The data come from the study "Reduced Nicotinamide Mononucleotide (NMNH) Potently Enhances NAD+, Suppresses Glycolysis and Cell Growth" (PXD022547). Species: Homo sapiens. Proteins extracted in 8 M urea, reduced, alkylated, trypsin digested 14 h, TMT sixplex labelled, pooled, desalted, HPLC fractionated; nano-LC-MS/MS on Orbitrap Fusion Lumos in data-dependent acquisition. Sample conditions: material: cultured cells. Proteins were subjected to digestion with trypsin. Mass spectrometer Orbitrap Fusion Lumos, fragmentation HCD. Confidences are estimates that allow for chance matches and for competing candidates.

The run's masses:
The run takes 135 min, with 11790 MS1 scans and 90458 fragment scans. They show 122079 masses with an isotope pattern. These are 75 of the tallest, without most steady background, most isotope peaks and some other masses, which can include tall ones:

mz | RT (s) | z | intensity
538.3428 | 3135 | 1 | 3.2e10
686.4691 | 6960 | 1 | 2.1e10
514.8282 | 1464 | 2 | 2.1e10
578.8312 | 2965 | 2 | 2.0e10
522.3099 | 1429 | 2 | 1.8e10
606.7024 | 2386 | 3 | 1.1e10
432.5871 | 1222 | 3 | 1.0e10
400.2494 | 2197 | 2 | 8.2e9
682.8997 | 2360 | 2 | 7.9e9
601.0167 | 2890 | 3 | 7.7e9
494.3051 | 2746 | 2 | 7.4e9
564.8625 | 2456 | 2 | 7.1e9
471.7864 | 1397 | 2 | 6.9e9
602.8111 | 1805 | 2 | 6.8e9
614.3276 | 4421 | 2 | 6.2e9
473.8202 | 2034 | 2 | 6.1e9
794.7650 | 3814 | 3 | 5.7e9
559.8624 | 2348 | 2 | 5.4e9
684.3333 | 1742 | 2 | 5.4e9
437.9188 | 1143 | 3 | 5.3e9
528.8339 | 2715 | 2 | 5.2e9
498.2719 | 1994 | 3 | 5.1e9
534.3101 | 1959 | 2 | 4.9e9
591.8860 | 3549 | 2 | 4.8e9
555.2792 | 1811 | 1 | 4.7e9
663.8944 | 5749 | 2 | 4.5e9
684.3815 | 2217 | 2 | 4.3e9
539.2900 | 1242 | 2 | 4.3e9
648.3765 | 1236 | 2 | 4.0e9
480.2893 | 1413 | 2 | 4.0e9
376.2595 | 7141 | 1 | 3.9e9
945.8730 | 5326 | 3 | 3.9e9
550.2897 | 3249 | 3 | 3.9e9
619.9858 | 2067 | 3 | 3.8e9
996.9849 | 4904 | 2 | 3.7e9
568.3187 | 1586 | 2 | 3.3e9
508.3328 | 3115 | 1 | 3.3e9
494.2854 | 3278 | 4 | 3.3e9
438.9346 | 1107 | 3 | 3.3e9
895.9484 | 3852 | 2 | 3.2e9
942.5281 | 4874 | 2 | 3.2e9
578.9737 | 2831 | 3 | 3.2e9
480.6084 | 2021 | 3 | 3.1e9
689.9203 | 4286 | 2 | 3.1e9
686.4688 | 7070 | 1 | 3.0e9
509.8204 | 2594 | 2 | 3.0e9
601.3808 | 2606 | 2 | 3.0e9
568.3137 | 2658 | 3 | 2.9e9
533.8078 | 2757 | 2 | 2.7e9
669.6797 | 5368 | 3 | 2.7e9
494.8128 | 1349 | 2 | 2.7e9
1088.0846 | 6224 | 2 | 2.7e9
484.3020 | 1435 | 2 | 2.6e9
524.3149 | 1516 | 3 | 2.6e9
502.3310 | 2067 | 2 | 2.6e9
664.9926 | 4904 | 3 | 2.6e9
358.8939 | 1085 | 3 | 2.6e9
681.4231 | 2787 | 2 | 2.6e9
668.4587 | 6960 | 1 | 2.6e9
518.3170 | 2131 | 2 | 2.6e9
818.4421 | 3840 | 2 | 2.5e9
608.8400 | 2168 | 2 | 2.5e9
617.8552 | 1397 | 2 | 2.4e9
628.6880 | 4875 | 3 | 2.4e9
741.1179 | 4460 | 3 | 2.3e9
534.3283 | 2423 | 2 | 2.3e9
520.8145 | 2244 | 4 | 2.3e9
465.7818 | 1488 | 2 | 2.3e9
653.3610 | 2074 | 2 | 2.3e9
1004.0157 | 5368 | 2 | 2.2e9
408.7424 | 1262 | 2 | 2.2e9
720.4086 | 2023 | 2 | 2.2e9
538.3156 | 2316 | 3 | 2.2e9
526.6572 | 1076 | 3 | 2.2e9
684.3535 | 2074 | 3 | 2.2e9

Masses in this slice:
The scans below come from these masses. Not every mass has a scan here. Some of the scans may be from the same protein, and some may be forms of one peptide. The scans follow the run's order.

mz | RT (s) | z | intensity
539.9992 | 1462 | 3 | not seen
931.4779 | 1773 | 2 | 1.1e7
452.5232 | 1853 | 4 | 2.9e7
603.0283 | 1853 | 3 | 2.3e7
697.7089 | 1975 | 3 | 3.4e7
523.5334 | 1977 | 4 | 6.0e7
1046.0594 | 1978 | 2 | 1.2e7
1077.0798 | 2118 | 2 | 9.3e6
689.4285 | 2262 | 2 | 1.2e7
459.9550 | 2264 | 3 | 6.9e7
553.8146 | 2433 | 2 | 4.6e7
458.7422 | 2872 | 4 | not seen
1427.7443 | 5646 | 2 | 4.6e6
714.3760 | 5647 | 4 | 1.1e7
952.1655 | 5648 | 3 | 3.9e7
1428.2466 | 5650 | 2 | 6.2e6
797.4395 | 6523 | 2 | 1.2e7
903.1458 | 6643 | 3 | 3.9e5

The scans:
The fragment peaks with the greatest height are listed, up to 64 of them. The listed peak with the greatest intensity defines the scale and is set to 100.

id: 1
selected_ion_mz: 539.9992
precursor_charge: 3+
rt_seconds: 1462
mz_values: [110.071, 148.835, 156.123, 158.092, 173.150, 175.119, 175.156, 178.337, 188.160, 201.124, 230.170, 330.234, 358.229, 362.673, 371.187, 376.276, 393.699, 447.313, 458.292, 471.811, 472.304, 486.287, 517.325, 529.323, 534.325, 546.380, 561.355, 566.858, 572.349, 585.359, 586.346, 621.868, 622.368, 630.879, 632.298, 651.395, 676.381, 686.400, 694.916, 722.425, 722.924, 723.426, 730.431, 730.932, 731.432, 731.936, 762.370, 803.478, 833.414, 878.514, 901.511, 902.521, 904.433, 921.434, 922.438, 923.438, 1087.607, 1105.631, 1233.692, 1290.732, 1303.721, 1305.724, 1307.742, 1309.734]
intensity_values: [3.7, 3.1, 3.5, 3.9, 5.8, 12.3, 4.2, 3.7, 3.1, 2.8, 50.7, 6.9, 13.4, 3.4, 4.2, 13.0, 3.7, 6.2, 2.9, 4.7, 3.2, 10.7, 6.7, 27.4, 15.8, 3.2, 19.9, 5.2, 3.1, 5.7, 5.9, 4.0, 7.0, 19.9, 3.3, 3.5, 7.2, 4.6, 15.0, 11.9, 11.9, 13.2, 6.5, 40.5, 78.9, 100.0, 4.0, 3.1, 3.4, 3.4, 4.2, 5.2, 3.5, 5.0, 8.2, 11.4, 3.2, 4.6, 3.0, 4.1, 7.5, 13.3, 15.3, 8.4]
Peptide call: [TMT6plex]-QQVK[TMT6plex]DNAK[TMT6plex] 0.99
Annotation:
intact tag	230.170
a1	330.234
b1	358.229
y1	376.276
y2	447.313
a2	458.292
b4²⁺	471.811
b2	486.287
y5²⁺	517.325
b5²⁺	529.323
p-NH3³⁺	534.325
y3	561.355
y6²⁺	566.858
b3	585.359
b6²⁺	586.346
b7²⁺	621.868
y7-NH3²⁺	622.368
y4	676.381
VK[TMT6plex]DN internal	686.400

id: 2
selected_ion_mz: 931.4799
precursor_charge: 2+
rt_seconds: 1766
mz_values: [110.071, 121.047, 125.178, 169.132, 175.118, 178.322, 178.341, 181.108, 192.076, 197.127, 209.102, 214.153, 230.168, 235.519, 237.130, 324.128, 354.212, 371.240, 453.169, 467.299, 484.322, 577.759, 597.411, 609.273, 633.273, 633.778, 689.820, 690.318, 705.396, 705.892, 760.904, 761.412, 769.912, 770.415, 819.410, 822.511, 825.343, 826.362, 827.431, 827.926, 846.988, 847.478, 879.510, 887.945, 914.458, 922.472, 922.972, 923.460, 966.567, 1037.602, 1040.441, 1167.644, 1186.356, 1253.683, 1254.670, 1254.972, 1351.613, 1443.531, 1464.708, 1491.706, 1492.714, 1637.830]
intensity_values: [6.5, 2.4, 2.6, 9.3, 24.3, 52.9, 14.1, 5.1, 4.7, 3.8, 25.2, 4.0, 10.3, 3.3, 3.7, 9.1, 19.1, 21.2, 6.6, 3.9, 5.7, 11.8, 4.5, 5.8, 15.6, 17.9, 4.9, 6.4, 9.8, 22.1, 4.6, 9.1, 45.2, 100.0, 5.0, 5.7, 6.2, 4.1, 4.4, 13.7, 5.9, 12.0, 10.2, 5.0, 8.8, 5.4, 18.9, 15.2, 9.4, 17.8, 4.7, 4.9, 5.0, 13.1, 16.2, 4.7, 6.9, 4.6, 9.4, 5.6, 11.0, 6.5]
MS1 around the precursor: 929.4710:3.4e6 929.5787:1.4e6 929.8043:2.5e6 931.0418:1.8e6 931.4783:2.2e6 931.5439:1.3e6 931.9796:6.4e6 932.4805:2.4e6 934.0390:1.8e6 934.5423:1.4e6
Peptide call: AHDERSEASGPQLLPVR 0.99
Annotation:
H immonium	110.071
PV-CO internal	169.132
y1	175.118
a2	181.108
PV internal	197.127
b2	209.102
b3	324.128
y3-NH3	354.212
y3	371.240
b4	453.169
y4-NH3	467.299
y4	484.322
y5	597.411
b5	609.273
b12²⁺	633.273
b12²⁺ isotope	633.778
b13²⁺	689.820
b13²⁺ isotope	690.318
y13²⁺	705.396
y14-H2O²⁺	760.904
y14-NH3²⁺	761.412
y14²⁺	769.912
y7	822.511
b7	825.343
y15²⁺	827.431
p-H2O²⁺	922.472
p-NH3²⁺	922.972
y9	966.567
y10	1037.602
b10	1040.441
y12	1253.683
b14	1491.706

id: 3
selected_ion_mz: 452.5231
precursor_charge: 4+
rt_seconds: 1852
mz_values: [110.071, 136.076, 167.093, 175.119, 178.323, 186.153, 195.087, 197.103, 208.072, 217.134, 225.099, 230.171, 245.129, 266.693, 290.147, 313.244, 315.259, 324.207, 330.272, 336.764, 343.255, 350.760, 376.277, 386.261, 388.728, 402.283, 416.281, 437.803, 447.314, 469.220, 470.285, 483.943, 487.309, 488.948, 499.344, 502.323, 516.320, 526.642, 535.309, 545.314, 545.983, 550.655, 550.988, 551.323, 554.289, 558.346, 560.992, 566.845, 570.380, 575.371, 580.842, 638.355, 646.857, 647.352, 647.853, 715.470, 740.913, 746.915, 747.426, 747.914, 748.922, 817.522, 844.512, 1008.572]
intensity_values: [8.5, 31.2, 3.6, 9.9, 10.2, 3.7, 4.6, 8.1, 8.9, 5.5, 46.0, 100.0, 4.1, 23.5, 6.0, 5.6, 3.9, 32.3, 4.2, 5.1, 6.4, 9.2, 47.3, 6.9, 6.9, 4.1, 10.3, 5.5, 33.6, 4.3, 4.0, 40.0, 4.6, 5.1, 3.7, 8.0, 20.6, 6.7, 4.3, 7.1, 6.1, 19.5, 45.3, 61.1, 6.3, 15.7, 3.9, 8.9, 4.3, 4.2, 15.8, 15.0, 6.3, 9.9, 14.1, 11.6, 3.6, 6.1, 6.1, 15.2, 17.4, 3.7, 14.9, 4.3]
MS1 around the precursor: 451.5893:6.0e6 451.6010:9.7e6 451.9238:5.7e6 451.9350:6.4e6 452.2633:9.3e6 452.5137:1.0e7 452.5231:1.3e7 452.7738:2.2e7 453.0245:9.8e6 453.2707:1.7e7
Peptide call: [TMT6plex]-LK[TMT6plex]MAEEDRK[TMT6plex] 0.99
Annotation:
intact tag	230.171
y2²⁺	266.693
a1	315.259
y3²⁺	324.207
b1	343.255
b2²⁺	350.760
y1	376.277
y4²⁺	388.728
b3²⁺	416.281
y8³⁺	488.948
b5²⁺	516.320
y7²⁺	554.289
b6²⁺	580.842
b7²⁺	638.355

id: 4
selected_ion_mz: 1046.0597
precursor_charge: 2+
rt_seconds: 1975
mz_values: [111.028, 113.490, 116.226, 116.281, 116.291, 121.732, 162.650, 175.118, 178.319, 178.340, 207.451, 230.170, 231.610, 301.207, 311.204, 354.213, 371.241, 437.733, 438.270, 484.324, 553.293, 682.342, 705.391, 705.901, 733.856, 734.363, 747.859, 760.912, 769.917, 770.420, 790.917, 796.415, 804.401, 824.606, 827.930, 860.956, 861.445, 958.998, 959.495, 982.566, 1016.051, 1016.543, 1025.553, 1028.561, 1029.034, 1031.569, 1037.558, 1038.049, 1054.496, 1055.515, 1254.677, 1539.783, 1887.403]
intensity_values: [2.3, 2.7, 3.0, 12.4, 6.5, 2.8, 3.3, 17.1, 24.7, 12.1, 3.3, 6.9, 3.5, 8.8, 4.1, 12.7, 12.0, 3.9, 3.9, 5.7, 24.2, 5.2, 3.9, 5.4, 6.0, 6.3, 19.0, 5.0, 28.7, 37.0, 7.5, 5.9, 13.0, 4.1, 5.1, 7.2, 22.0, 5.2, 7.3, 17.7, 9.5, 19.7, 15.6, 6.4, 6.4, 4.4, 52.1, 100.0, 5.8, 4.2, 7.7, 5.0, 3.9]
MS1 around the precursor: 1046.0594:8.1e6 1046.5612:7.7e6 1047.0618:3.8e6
Against scan 2, the neutral mass is about 229.16 Da heavier. The peaks in common include scan 2's y1, y3, y4, y13²⁺ and y14²⁺. Moved by the same mass, divided by the ion's charge: that scan's b2 to 438.270, b3 to 553.293, b4 to 682.342, b7 to 1054.496, b12²⁺ to 747.859.
Peptide call: [TMT6plex]-AHDERSEASGPQLLPVR 0.99
Annotation:
y1	175.118
intact tag	230.170
b1	301.207
y3-NH3	354.213
y3	371.241
b2	438.270
y4	484.324
b3	553.293
b4	682.342
y13²⁺	705.391
b12²⁺	747.859
y14-H2O²⁺	760.912
y14²⁺	769.917
y14²⁺ isotope	770.420
b13²⁺	804.401
b14²⁺	860.956
b16²⁺	958.998
b16²⁺ isotope	959.495
p-NH3²⁺	1037.558
b7	1054.496

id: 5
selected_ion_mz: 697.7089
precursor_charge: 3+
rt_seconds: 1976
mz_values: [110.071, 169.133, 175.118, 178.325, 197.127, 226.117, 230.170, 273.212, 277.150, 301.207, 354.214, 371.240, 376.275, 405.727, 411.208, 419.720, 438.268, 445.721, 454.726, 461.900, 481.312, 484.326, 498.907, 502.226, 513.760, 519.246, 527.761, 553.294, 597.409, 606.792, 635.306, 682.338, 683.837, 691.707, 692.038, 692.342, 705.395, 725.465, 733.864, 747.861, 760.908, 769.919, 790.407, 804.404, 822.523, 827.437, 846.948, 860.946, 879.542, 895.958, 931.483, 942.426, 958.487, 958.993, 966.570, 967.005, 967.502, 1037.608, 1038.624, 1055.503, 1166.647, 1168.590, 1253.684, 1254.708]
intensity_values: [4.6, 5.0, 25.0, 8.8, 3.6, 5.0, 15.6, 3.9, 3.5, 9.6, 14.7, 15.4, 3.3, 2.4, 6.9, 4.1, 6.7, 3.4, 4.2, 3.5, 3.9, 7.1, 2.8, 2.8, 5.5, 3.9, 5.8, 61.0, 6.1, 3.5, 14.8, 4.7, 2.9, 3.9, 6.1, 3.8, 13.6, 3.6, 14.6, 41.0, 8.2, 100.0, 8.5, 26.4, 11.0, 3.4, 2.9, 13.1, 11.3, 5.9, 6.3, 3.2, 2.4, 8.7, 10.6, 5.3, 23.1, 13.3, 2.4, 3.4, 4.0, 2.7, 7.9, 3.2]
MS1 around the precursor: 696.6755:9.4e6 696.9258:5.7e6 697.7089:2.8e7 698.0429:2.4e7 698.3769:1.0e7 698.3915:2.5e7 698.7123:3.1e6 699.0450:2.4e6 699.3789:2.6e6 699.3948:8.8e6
Same neutral mass as scan 4, at another charge and at about the same time. The peaks in common include scan 4's b13²⁺, b14²⁺, b16²⁺, y1, y3, y4, y13²⁺ and y14²⁺.
Peptide call: [TMT6plex]-AHDERSEASGPQLLPVR 0.99
Annotation:
H immonium	110.071
PV-CO internal	169.133
y1	175.118
PV internal	197.127
PQ internal	226.117
intact tag	230.170
a1	273.212
b3²⁺	277.150
b1	301.207
y3-NH3	354.214
y3	371.240
b5-NH3²⁺	411.208
b5²⁺	419.720
b2	438.268
b6-NH3²⁺	454.726
y4	484.326
ERSE internal	502.226
b7-NH3²⁺	519.246
b7²⁺	527.761
b3	553.294
y5	597.409
b9²⁺	606.792
b10²⁺	635.306
b4	682.338
b11²⁺	683.837
p-H2O³⁺	691.707
p-NH3³⁺	692.038
y13²⁺	705.395
y6	725.465
b12²⁺	747.861
y14-H2O²⁺	760.908
y14²⁺	769.919
b13²⁺	804.404
y7	822.523
y15²⁺	827.437
b14²⁺	860.946
y8	879.542
y16²⁺	895.958
b16²⁺	958.993
y9	966.570
y10	1037.608
y11	1166.647
y12	1253.684

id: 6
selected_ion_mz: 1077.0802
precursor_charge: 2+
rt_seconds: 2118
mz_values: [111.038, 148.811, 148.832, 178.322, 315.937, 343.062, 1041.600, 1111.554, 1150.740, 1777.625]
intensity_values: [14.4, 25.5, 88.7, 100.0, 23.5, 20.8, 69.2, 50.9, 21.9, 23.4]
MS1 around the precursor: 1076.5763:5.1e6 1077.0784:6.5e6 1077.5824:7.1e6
Peptide call: [TMT6plex]-VNINGGAVSLGHPIGM[Oxidation]SGAR selected as M+1 0.35
Annotation:
b9	1041.600
y11	1111.554

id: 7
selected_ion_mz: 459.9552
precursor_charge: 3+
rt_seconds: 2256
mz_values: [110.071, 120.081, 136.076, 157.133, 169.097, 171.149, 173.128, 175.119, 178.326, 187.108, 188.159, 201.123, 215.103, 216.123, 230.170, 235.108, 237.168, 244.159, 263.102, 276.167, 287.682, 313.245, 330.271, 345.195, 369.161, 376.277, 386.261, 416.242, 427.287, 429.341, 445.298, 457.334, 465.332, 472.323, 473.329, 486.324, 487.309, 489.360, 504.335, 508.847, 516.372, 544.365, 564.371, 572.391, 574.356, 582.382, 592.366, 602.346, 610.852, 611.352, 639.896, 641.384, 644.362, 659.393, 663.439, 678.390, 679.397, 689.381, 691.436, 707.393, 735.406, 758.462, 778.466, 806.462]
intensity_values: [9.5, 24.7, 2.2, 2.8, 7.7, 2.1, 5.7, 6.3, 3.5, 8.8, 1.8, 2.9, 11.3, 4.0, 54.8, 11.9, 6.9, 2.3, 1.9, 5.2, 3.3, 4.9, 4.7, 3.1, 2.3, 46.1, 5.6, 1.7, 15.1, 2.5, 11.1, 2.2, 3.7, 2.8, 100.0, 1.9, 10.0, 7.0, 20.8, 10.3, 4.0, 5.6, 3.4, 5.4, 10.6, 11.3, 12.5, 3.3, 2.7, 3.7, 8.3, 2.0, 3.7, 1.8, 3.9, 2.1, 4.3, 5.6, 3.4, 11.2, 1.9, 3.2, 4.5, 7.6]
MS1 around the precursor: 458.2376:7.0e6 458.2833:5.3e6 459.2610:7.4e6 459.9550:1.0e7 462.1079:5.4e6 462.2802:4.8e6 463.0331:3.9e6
Peptide call: VDFSK[TMT6plex]VPK[TMT6plex] 0.99
Annotation:
F immonium	120.081
a2	187.108
b2	215.103
intact tag	230.170
FS internal	235.108
y2²⁺	237.168
DF internal	263.102
y1	376.277
SK[TMT6plex]-H2O internal	427.287
K[TMT6plex]V-CO internal	429.341
SK[TMT6plex] internal	445.298
K[TMT6plex]V internal	457.334
y4²⁺	465.332
y2	473.329
y5²⁺	508.847
SK[TMT6plex]V internal	544.365
FSK[TMT6plex]-H2O internal	574.356
y6²⁺	582.382
FSK[TMT6plex] internal	592.366
y7²⁺	639.896
FSK[TMT6plex]V internal	691.436
DFSK[TMT6plex] internal	707.393
a5	778.466
b5	806.462

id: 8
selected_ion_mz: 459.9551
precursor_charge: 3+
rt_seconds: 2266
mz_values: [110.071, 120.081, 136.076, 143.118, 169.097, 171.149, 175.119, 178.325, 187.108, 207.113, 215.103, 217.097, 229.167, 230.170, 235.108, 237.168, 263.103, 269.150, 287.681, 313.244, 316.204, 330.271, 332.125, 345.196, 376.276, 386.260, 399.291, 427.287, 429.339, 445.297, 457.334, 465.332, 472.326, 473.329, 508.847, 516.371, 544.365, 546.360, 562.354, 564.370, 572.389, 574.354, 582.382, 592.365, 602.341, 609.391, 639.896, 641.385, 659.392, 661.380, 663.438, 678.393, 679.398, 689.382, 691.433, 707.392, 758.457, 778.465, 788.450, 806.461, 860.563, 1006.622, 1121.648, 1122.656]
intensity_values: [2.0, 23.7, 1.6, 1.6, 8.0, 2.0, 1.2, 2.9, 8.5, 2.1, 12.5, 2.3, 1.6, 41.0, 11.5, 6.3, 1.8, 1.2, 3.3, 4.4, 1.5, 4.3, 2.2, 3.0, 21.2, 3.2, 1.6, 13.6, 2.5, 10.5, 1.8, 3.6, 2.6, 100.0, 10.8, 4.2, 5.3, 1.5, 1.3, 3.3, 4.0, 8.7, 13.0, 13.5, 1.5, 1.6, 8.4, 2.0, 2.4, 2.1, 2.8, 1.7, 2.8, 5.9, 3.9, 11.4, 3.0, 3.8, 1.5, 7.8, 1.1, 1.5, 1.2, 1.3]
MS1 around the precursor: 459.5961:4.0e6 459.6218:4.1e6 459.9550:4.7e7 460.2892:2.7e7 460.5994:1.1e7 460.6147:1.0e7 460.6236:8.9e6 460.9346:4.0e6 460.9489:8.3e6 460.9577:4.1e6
Same precursor as scan 7 and at about the same time. Recurring here: that scan's b5, y1, y2, y2²⁺, y4²⁺, y5²⁺, y6²⁺ and y7²⁺.
Peptide call: VDFSK[TMT6plex]VPK[TMT6plex] 0.99
Annotation:
F immonium	120.081
a2	187.108
FS-CO internal	207.113
b2	215.103
FS-H2O internal	217.097
intact tag	230.170
FS internal	235.108
y2²⁺	237.168
DF internal	263.103
y1	376.276
SK[TMT6plex]-H2O internal	427.287
K[TMT6plex]V-CO internal	429.339
SK[TMT6plex] internal	445.297
K[TMT6plex]V internal	457.334
y4²⁺	465.332
y2	473.329
y5²⁺	508.847
SK[TMT6plex]V internal	544.365
FSK[TMT6plex]-H2O internal	574.354
y6²⁺	582.382
FSK[TMT6plex] internal	592.365
y7²⁺	639.896
FSK[TMT6plex]V internal	691.433
DFSK[TMT6plex] internal	707.392
a5	778.465
b5-H2O	788.450
b5	806.461

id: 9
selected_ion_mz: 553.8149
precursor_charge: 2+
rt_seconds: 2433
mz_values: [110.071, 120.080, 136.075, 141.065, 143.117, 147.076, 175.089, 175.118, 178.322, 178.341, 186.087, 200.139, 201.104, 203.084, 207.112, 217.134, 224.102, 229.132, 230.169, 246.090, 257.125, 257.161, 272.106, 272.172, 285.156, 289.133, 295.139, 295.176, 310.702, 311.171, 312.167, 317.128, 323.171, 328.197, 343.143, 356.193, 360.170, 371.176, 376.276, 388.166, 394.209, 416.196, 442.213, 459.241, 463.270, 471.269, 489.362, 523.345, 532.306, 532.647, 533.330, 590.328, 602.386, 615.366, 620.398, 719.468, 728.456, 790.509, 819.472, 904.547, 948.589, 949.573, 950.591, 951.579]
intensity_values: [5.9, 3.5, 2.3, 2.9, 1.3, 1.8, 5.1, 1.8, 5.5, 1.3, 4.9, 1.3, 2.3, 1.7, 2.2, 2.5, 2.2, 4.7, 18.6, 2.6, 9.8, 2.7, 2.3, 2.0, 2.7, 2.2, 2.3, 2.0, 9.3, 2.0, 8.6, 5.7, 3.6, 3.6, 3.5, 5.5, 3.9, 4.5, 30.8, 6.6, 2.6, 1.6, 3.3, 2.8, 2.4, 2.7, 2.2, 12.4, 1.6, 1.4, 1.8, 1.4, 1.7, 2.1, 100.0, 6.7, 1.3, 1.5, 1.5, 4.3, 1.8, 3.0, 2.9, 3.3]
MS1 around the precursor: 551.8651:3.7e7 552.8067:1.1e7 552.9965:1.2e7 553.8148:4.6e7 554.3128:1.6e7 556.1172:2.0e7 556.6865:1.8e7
Peptide call: AMGGAVPFK[TMT6plex] 0.99
Annotation:
F immonium	120.080
a2	175.089
GGA internal	186.087
b2	203.084
intact tag	230.169
MGG internal	246.090
GGAV internal	285.156
a4	289.133
b4	317.128
a5	360.170
y1	376.276
b5	388.166
y2	523.345
y3-H2O	602.386
y3	620.398
y4	719.468
y5	790.509
y7	904.547

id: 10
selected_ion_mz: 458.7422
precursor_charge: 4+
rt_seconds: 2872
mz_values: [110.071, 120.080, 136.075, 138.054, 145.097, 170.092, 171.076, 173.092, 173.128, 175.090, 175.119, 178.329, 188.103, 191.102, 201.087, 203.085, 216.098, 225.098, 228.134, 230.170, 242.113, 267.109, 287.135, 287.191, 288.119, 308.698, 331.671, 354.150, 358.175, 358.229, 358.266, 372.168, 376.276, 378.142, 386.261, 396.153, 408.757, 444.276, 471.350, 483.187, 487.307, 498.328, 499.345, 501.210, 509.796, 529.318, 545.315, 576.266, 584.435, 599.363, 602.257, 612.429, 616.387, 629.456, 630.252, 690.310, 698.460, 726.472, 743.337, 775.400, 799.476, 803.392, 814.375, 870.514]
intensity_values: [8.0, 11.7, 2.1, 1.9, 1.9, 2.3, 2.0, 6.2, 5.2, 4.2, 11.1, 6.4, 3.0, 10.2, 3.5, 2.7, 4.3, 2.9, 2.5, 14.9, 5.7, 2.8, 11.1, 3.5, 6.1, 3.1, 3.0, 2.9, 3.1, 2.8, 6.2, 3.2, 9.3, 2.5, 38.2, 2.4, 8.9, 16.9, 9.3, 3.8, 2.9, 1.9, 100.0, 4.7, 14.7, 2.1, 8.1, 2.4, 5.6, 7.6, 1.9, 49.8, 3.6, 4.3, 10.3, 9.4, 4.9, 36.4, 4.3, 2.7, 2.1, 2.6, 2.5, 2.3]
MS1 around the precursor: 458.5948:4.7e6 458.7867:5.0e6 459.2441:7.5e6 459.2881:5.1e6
Peptide call: not identified

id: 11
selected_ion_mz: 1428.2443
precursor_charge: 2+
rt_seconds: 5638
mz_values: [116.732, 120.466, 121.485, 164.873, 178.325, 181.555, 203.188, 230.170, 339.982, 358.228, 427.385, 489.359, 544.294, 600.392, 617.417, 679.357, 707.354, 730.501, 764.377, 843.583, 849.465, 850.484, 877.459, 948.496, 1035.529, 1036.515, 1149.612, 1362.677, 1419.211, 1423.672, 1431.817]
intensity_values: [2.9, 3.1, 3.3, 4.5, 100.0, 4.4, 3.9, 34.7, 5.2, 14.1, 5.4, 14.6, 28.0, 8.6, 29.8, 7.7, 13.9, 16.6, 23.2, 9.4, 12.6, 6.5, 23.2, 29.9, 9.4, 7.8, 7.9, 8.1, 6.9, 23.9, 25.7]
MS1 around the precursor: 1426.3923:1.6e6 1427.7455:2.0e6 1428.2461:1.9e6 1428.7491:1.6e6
Peptide call: [TMT6plex]-QGEYGLASIC[Carbamidomethyl]N[Deamidated]GGGGASAMLIQK[TMT6plex]L selected as M+1 0.90
Annotation:
intact tag	230.170
b1	358.228
y2	489.359
b3	544.294
y3-NH3	600.392
y3	617.417
a4	679.357
b4	707.354
y4	730.501
b5	764.377
y5	843.583
a6	849.465
b6	877.459
b7	948.496
b8	1035.529
b11	1423.672
y13	1431.817

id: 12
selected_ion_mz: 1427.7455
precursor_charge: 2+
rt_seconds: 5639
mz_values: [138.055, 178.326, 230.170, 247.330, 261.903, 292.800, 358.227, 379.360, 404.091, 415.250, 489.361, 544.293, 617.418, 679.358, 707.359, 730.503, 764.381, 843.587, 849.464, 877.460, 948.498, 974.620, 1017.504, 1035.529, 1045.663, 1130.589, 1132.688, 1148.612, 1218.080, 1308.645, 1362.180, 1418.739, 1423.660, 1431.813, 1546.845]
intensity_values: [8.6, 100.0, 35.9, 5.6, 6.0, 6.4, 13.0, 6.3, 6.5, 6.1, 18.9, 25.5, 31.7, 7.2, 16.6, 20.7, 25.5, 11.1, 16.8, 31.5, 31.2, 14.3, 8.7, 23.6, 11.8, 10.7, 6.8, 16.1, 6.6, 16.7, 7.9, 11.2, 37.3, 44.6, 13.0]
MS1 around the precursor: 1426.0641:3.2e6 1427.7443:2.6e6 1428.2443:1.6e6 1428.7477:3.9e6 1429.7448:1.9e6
Peptide call: [TMT6plex]-QGEYGLASIC[Carbamidomethyl]N[Deamidated]GGGGASAMLIQK[TMT6plex]L 0.90
Annotation:
intact tag	230.170
b1	358.227
b2	415.250
y2	489.361
b3	544.293
y3	617.418
a4	679.358
b4	707.359
y4	730.503
b5	764.381
y5	843.587
a6	849.464
b6	877.460
b7	948.498
y6	974.620
b8	1035.529
y7	1045.663
y8	1132.688
b9	1148.612
b10	1308.645
p-H2O²⁺	1418.739
b11	1423.660
y13	1431.813
y14	1546.845

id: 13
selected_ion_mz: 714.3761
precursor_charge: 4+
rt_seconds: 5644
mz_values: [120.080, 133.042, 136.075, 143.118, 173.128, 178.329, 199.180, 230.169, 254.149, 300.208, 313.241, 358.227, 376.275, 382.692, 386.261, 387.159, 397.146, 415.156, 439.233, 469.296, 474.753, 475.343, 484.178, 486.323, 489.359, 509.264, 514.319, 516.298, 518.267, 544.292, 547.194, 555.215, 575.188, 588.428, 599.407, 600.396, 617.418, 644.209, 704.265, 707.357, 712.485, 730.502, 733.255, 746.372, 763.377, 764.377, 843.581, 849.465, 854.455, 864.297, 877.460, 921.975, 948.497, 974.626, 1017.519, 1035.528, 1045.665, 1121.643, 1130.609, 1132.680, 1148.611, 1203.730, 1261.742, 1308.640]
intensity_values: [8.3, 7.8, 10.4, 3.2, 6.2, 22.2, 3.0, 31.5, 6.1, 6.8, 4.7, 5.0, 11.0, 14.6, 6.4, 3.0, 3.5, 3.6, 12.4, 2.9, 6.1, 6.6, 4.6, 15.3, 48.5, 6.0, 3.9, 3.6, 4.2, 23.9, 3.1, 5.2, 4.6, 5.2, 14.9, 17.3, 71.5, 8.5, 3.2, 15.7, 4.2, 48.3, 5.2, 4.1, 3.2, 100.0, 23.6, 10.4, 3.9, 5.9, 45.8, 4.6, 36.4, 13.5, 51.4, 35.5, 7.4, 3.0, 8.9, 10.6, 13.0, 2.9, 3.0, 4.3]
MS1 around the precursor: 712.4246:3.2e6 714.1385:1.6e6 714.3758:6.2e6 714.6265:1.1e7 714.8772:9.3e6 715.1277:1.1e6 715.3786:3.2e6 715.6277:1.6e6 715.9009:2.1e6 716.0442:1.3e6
The same neutral mass as scan 12, in a different charge state and at about the same time. Shared peaks include scan 12's b9, b10, y2, y3, y4, y5, y6 and y7.
Peptide call: [TMT6plex]-QGEYGLASIC[Carbamidomethyl]N[Deamidated]GGGGASAMLIQK[TMT6plex]L 0.90
Annotation:
C(cam) immonium	133.042
Y immonium	136.075
intact tag	230.169
b1	358.227
QK[TMT6plex] internal	486.323
y2	489.359
a3	516.298
b3	544.292
y3-H2O	599.407
y3-NH3	600.396
y3	617.418
b4	707.357
y4	730.502
b5-H2O	746.372
b5	764.377
y5	843.581
a6	849.465
b6	877.460
b7	948.497
y6	974.626
b8-H2O	1017.519
b8	1035.528
y7	1045.665
b9-H2O	1130.609
b9	1148.611
y9	1203.730
b10	1308.640

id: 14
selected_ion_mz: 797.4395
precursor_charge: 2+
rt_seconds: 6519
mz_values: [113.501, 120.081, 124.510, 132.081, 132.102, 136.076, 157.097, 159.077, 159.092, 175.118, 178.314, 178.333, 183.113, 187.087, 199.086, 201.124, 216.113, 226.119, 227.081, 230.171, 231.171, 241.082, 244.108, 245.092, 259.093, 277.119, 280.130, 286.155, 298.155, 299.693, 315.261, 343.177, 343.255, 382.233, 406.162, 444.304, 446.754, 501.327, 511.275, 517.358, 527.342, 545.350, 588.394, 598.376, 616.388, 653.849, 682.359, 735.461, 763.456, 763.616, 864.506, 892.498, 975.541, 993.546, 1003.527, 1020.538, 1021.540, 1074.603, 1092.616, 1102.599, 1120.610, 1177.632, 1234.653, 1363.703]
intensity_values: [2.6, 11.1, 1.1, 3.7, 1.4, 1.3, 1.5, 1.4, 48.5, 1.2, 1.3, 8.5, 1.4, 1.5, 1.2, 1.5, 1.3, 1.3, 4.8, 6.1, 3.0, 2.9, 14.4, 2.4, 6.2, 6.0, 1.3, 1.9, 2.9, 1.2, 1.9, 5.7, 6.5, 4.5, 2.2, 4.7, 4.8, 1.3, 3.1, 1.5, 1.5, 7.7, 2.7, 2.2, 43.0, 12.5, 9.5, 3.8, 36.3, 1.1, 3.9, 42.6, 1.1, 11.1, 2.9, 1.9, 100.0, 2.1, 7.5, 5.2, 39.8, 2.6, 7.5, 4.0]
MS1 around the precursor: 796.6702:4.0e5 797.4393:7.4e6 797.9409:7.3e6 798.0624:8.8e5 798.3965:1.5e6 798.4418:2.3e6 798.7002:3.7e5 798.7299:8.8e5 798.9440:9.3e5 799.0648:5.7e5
Peptide call: [TMT6plex]-LTTAFEEVWGVI 0.99
Annotation:
F immonium	120.081
y1	132.102
GV internal	157.097
W immonium	159.092
WG-CO internal	216.113
intact tag	230.171
y2	231.171
EE-H2O internal	241.082
WG internal	244.108
EE internal	259.093
FE internal	277.119
VW internal	286.155
a1	315.261
VWG internal	343.177
b1	343.255
FEE internal	406.162
b2	444.304
a3	517.358
b3-H2O	527.342
b3	545.350
a4	588.394
b4-H2O	598.376
b4	616.388
a5	735.461
b5	763.456
a6	864.506
b6	892.498
a7	993.546
b7-H2O	1003.527
b7	1021.540
a8	1092.616
b8-H2O	1102.599
b8	1120.610
b10	1363.703

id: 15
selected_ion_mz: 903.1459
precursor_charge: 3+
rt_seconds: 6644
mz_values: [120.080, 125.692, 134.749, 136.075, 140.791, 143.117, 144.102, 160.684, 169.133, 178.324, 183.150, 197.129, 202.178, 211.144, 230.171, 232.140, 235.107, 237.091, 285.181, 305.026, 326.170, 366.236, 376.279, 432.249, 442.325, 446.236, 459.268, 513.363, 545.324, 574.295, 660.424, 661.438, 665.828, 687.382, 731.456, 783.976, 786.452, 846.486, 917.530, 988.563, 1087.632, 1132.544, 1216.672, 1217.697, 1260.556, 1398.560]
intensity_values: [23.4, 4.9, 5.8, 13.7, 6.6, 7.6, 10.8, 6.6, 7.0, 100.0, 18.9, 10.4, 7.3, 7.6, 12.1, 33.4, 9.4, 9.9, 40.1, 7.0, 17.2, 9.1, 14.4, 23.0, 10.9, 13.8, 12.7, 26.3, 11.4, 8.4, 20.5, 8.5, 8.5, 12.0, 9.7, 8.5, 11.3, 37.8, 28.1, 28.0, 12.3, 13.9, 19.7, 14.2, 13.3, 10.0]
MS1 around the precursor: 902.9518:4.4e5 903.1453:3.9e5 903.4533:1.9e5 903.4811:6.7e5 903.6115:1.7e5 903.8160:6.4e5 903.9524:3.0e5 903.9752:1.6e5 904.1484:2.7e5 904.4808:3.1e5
Peptide call: [TMT6plex]-IVAFADAAVEPIDFPIAPVYAASM 0.90
Annotation:
F immonium	120.080
Y immonium	136.075
intact tag	230.171
y2	237.091
VEP internal	326.170
b2	442.325
b3	513.363
b4	660.424
b5	731.456
b6	846.486
b7	917.530
b8	988.563
b9	1087.632
b10	1216.672

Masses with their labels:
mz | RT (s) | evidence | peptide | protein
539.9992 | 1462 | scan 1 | [TMT6plex]-QQVK[TMT6plex]DNAK[TMT6plex] | PSPH
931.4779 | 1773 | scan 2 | AHDERSEASGPQLLPVR | NADK2
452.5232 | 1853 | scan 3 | [TMT6plex]-LK[TMT6plex]MAEEDRK[TMT6plex] | DHX16
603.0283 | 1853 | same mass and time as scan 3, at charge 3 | [TMT6plex]-LK[TMT6plex]MAEEDRK[TMT6plex] | DHX16
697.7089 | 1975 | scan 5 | [TMT6plex]-AHDERSEASGPQLLPVR | NADK2
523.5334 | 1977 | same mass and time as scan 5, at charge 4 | [TMT6plex]-AHDERSEASGPQLLPVR | NADK2
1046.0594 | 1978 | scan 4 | [TMT6plex]-AHDERSEASGPQLLPVR | NADK2
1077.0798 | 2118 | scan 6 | [TMT6plex]-VNINGGAVSLGHPIGM[Oxidation]SGAR selected as M+1 (only a guess) | ACAT1, if the peptide is right
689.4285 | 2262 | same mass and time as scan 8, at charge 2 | VDFSK[TMT6plex]VPK[TMT6plex] | ACAT1
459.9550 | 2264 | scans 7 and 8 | VDFSK[TMT6plex]VPK[TMT6plex] | ACAT1
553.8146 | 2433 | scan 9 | AMGGAVPFK[TMT6plex] | PSPH
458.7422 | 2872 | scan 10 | unknown | -
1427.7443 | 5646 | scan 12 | [TMT6plex]-QGEYGLASIC[Carbamidomethyl]N[Deamidated]GGGGASAMLIQK[TMT6plex]L | ACAT1
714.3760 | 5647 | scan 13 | [TMT6plex]-QGEYGLASIC[Carbamidomethyl]N[Deamidated]GGGGASAMLIQK[TMT6plex]L | ACAT1
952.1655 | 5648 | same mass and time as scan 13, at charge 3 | [TMT6plex]-QGEYGLASIC[Carbamidomethyl]N[Deamidated]GGGGASAMLIQK[TMT6plex]L | ACAT1
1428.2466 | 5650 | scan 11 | [TMT6plex]-QGEYGLASIC[Carbamidomethyl]N[Deamidated]GGGGASAMLIQK[TMT6plex]L selected as M+1 | ACAT1
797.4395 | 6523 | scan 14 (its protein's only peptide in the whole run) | [TMT6plex]-LTTAFEEVWGVI | EMG1 (rests on one peptide)
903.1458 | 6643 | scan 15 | [TMT6plex]-IVAFADAAVEPIDFPIAPVYAASM | ACAT1

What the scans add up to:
- Scans 1 and 9: 2 peptides of Phosphoserine phosphatase (PSPH, P78330). These scans cover residues 51-59 and 203-210 of its 225 residues.
- Scans 7, 8, 11, 12, 13 and 15: 3 peptides of Acetyl-CoA acetyltransferase, mitochondrial (ACAT1, P24752). These scans cover residues 259-266, 312-335 and 404-427 of its 427 residues. Scan 6 may belong here too.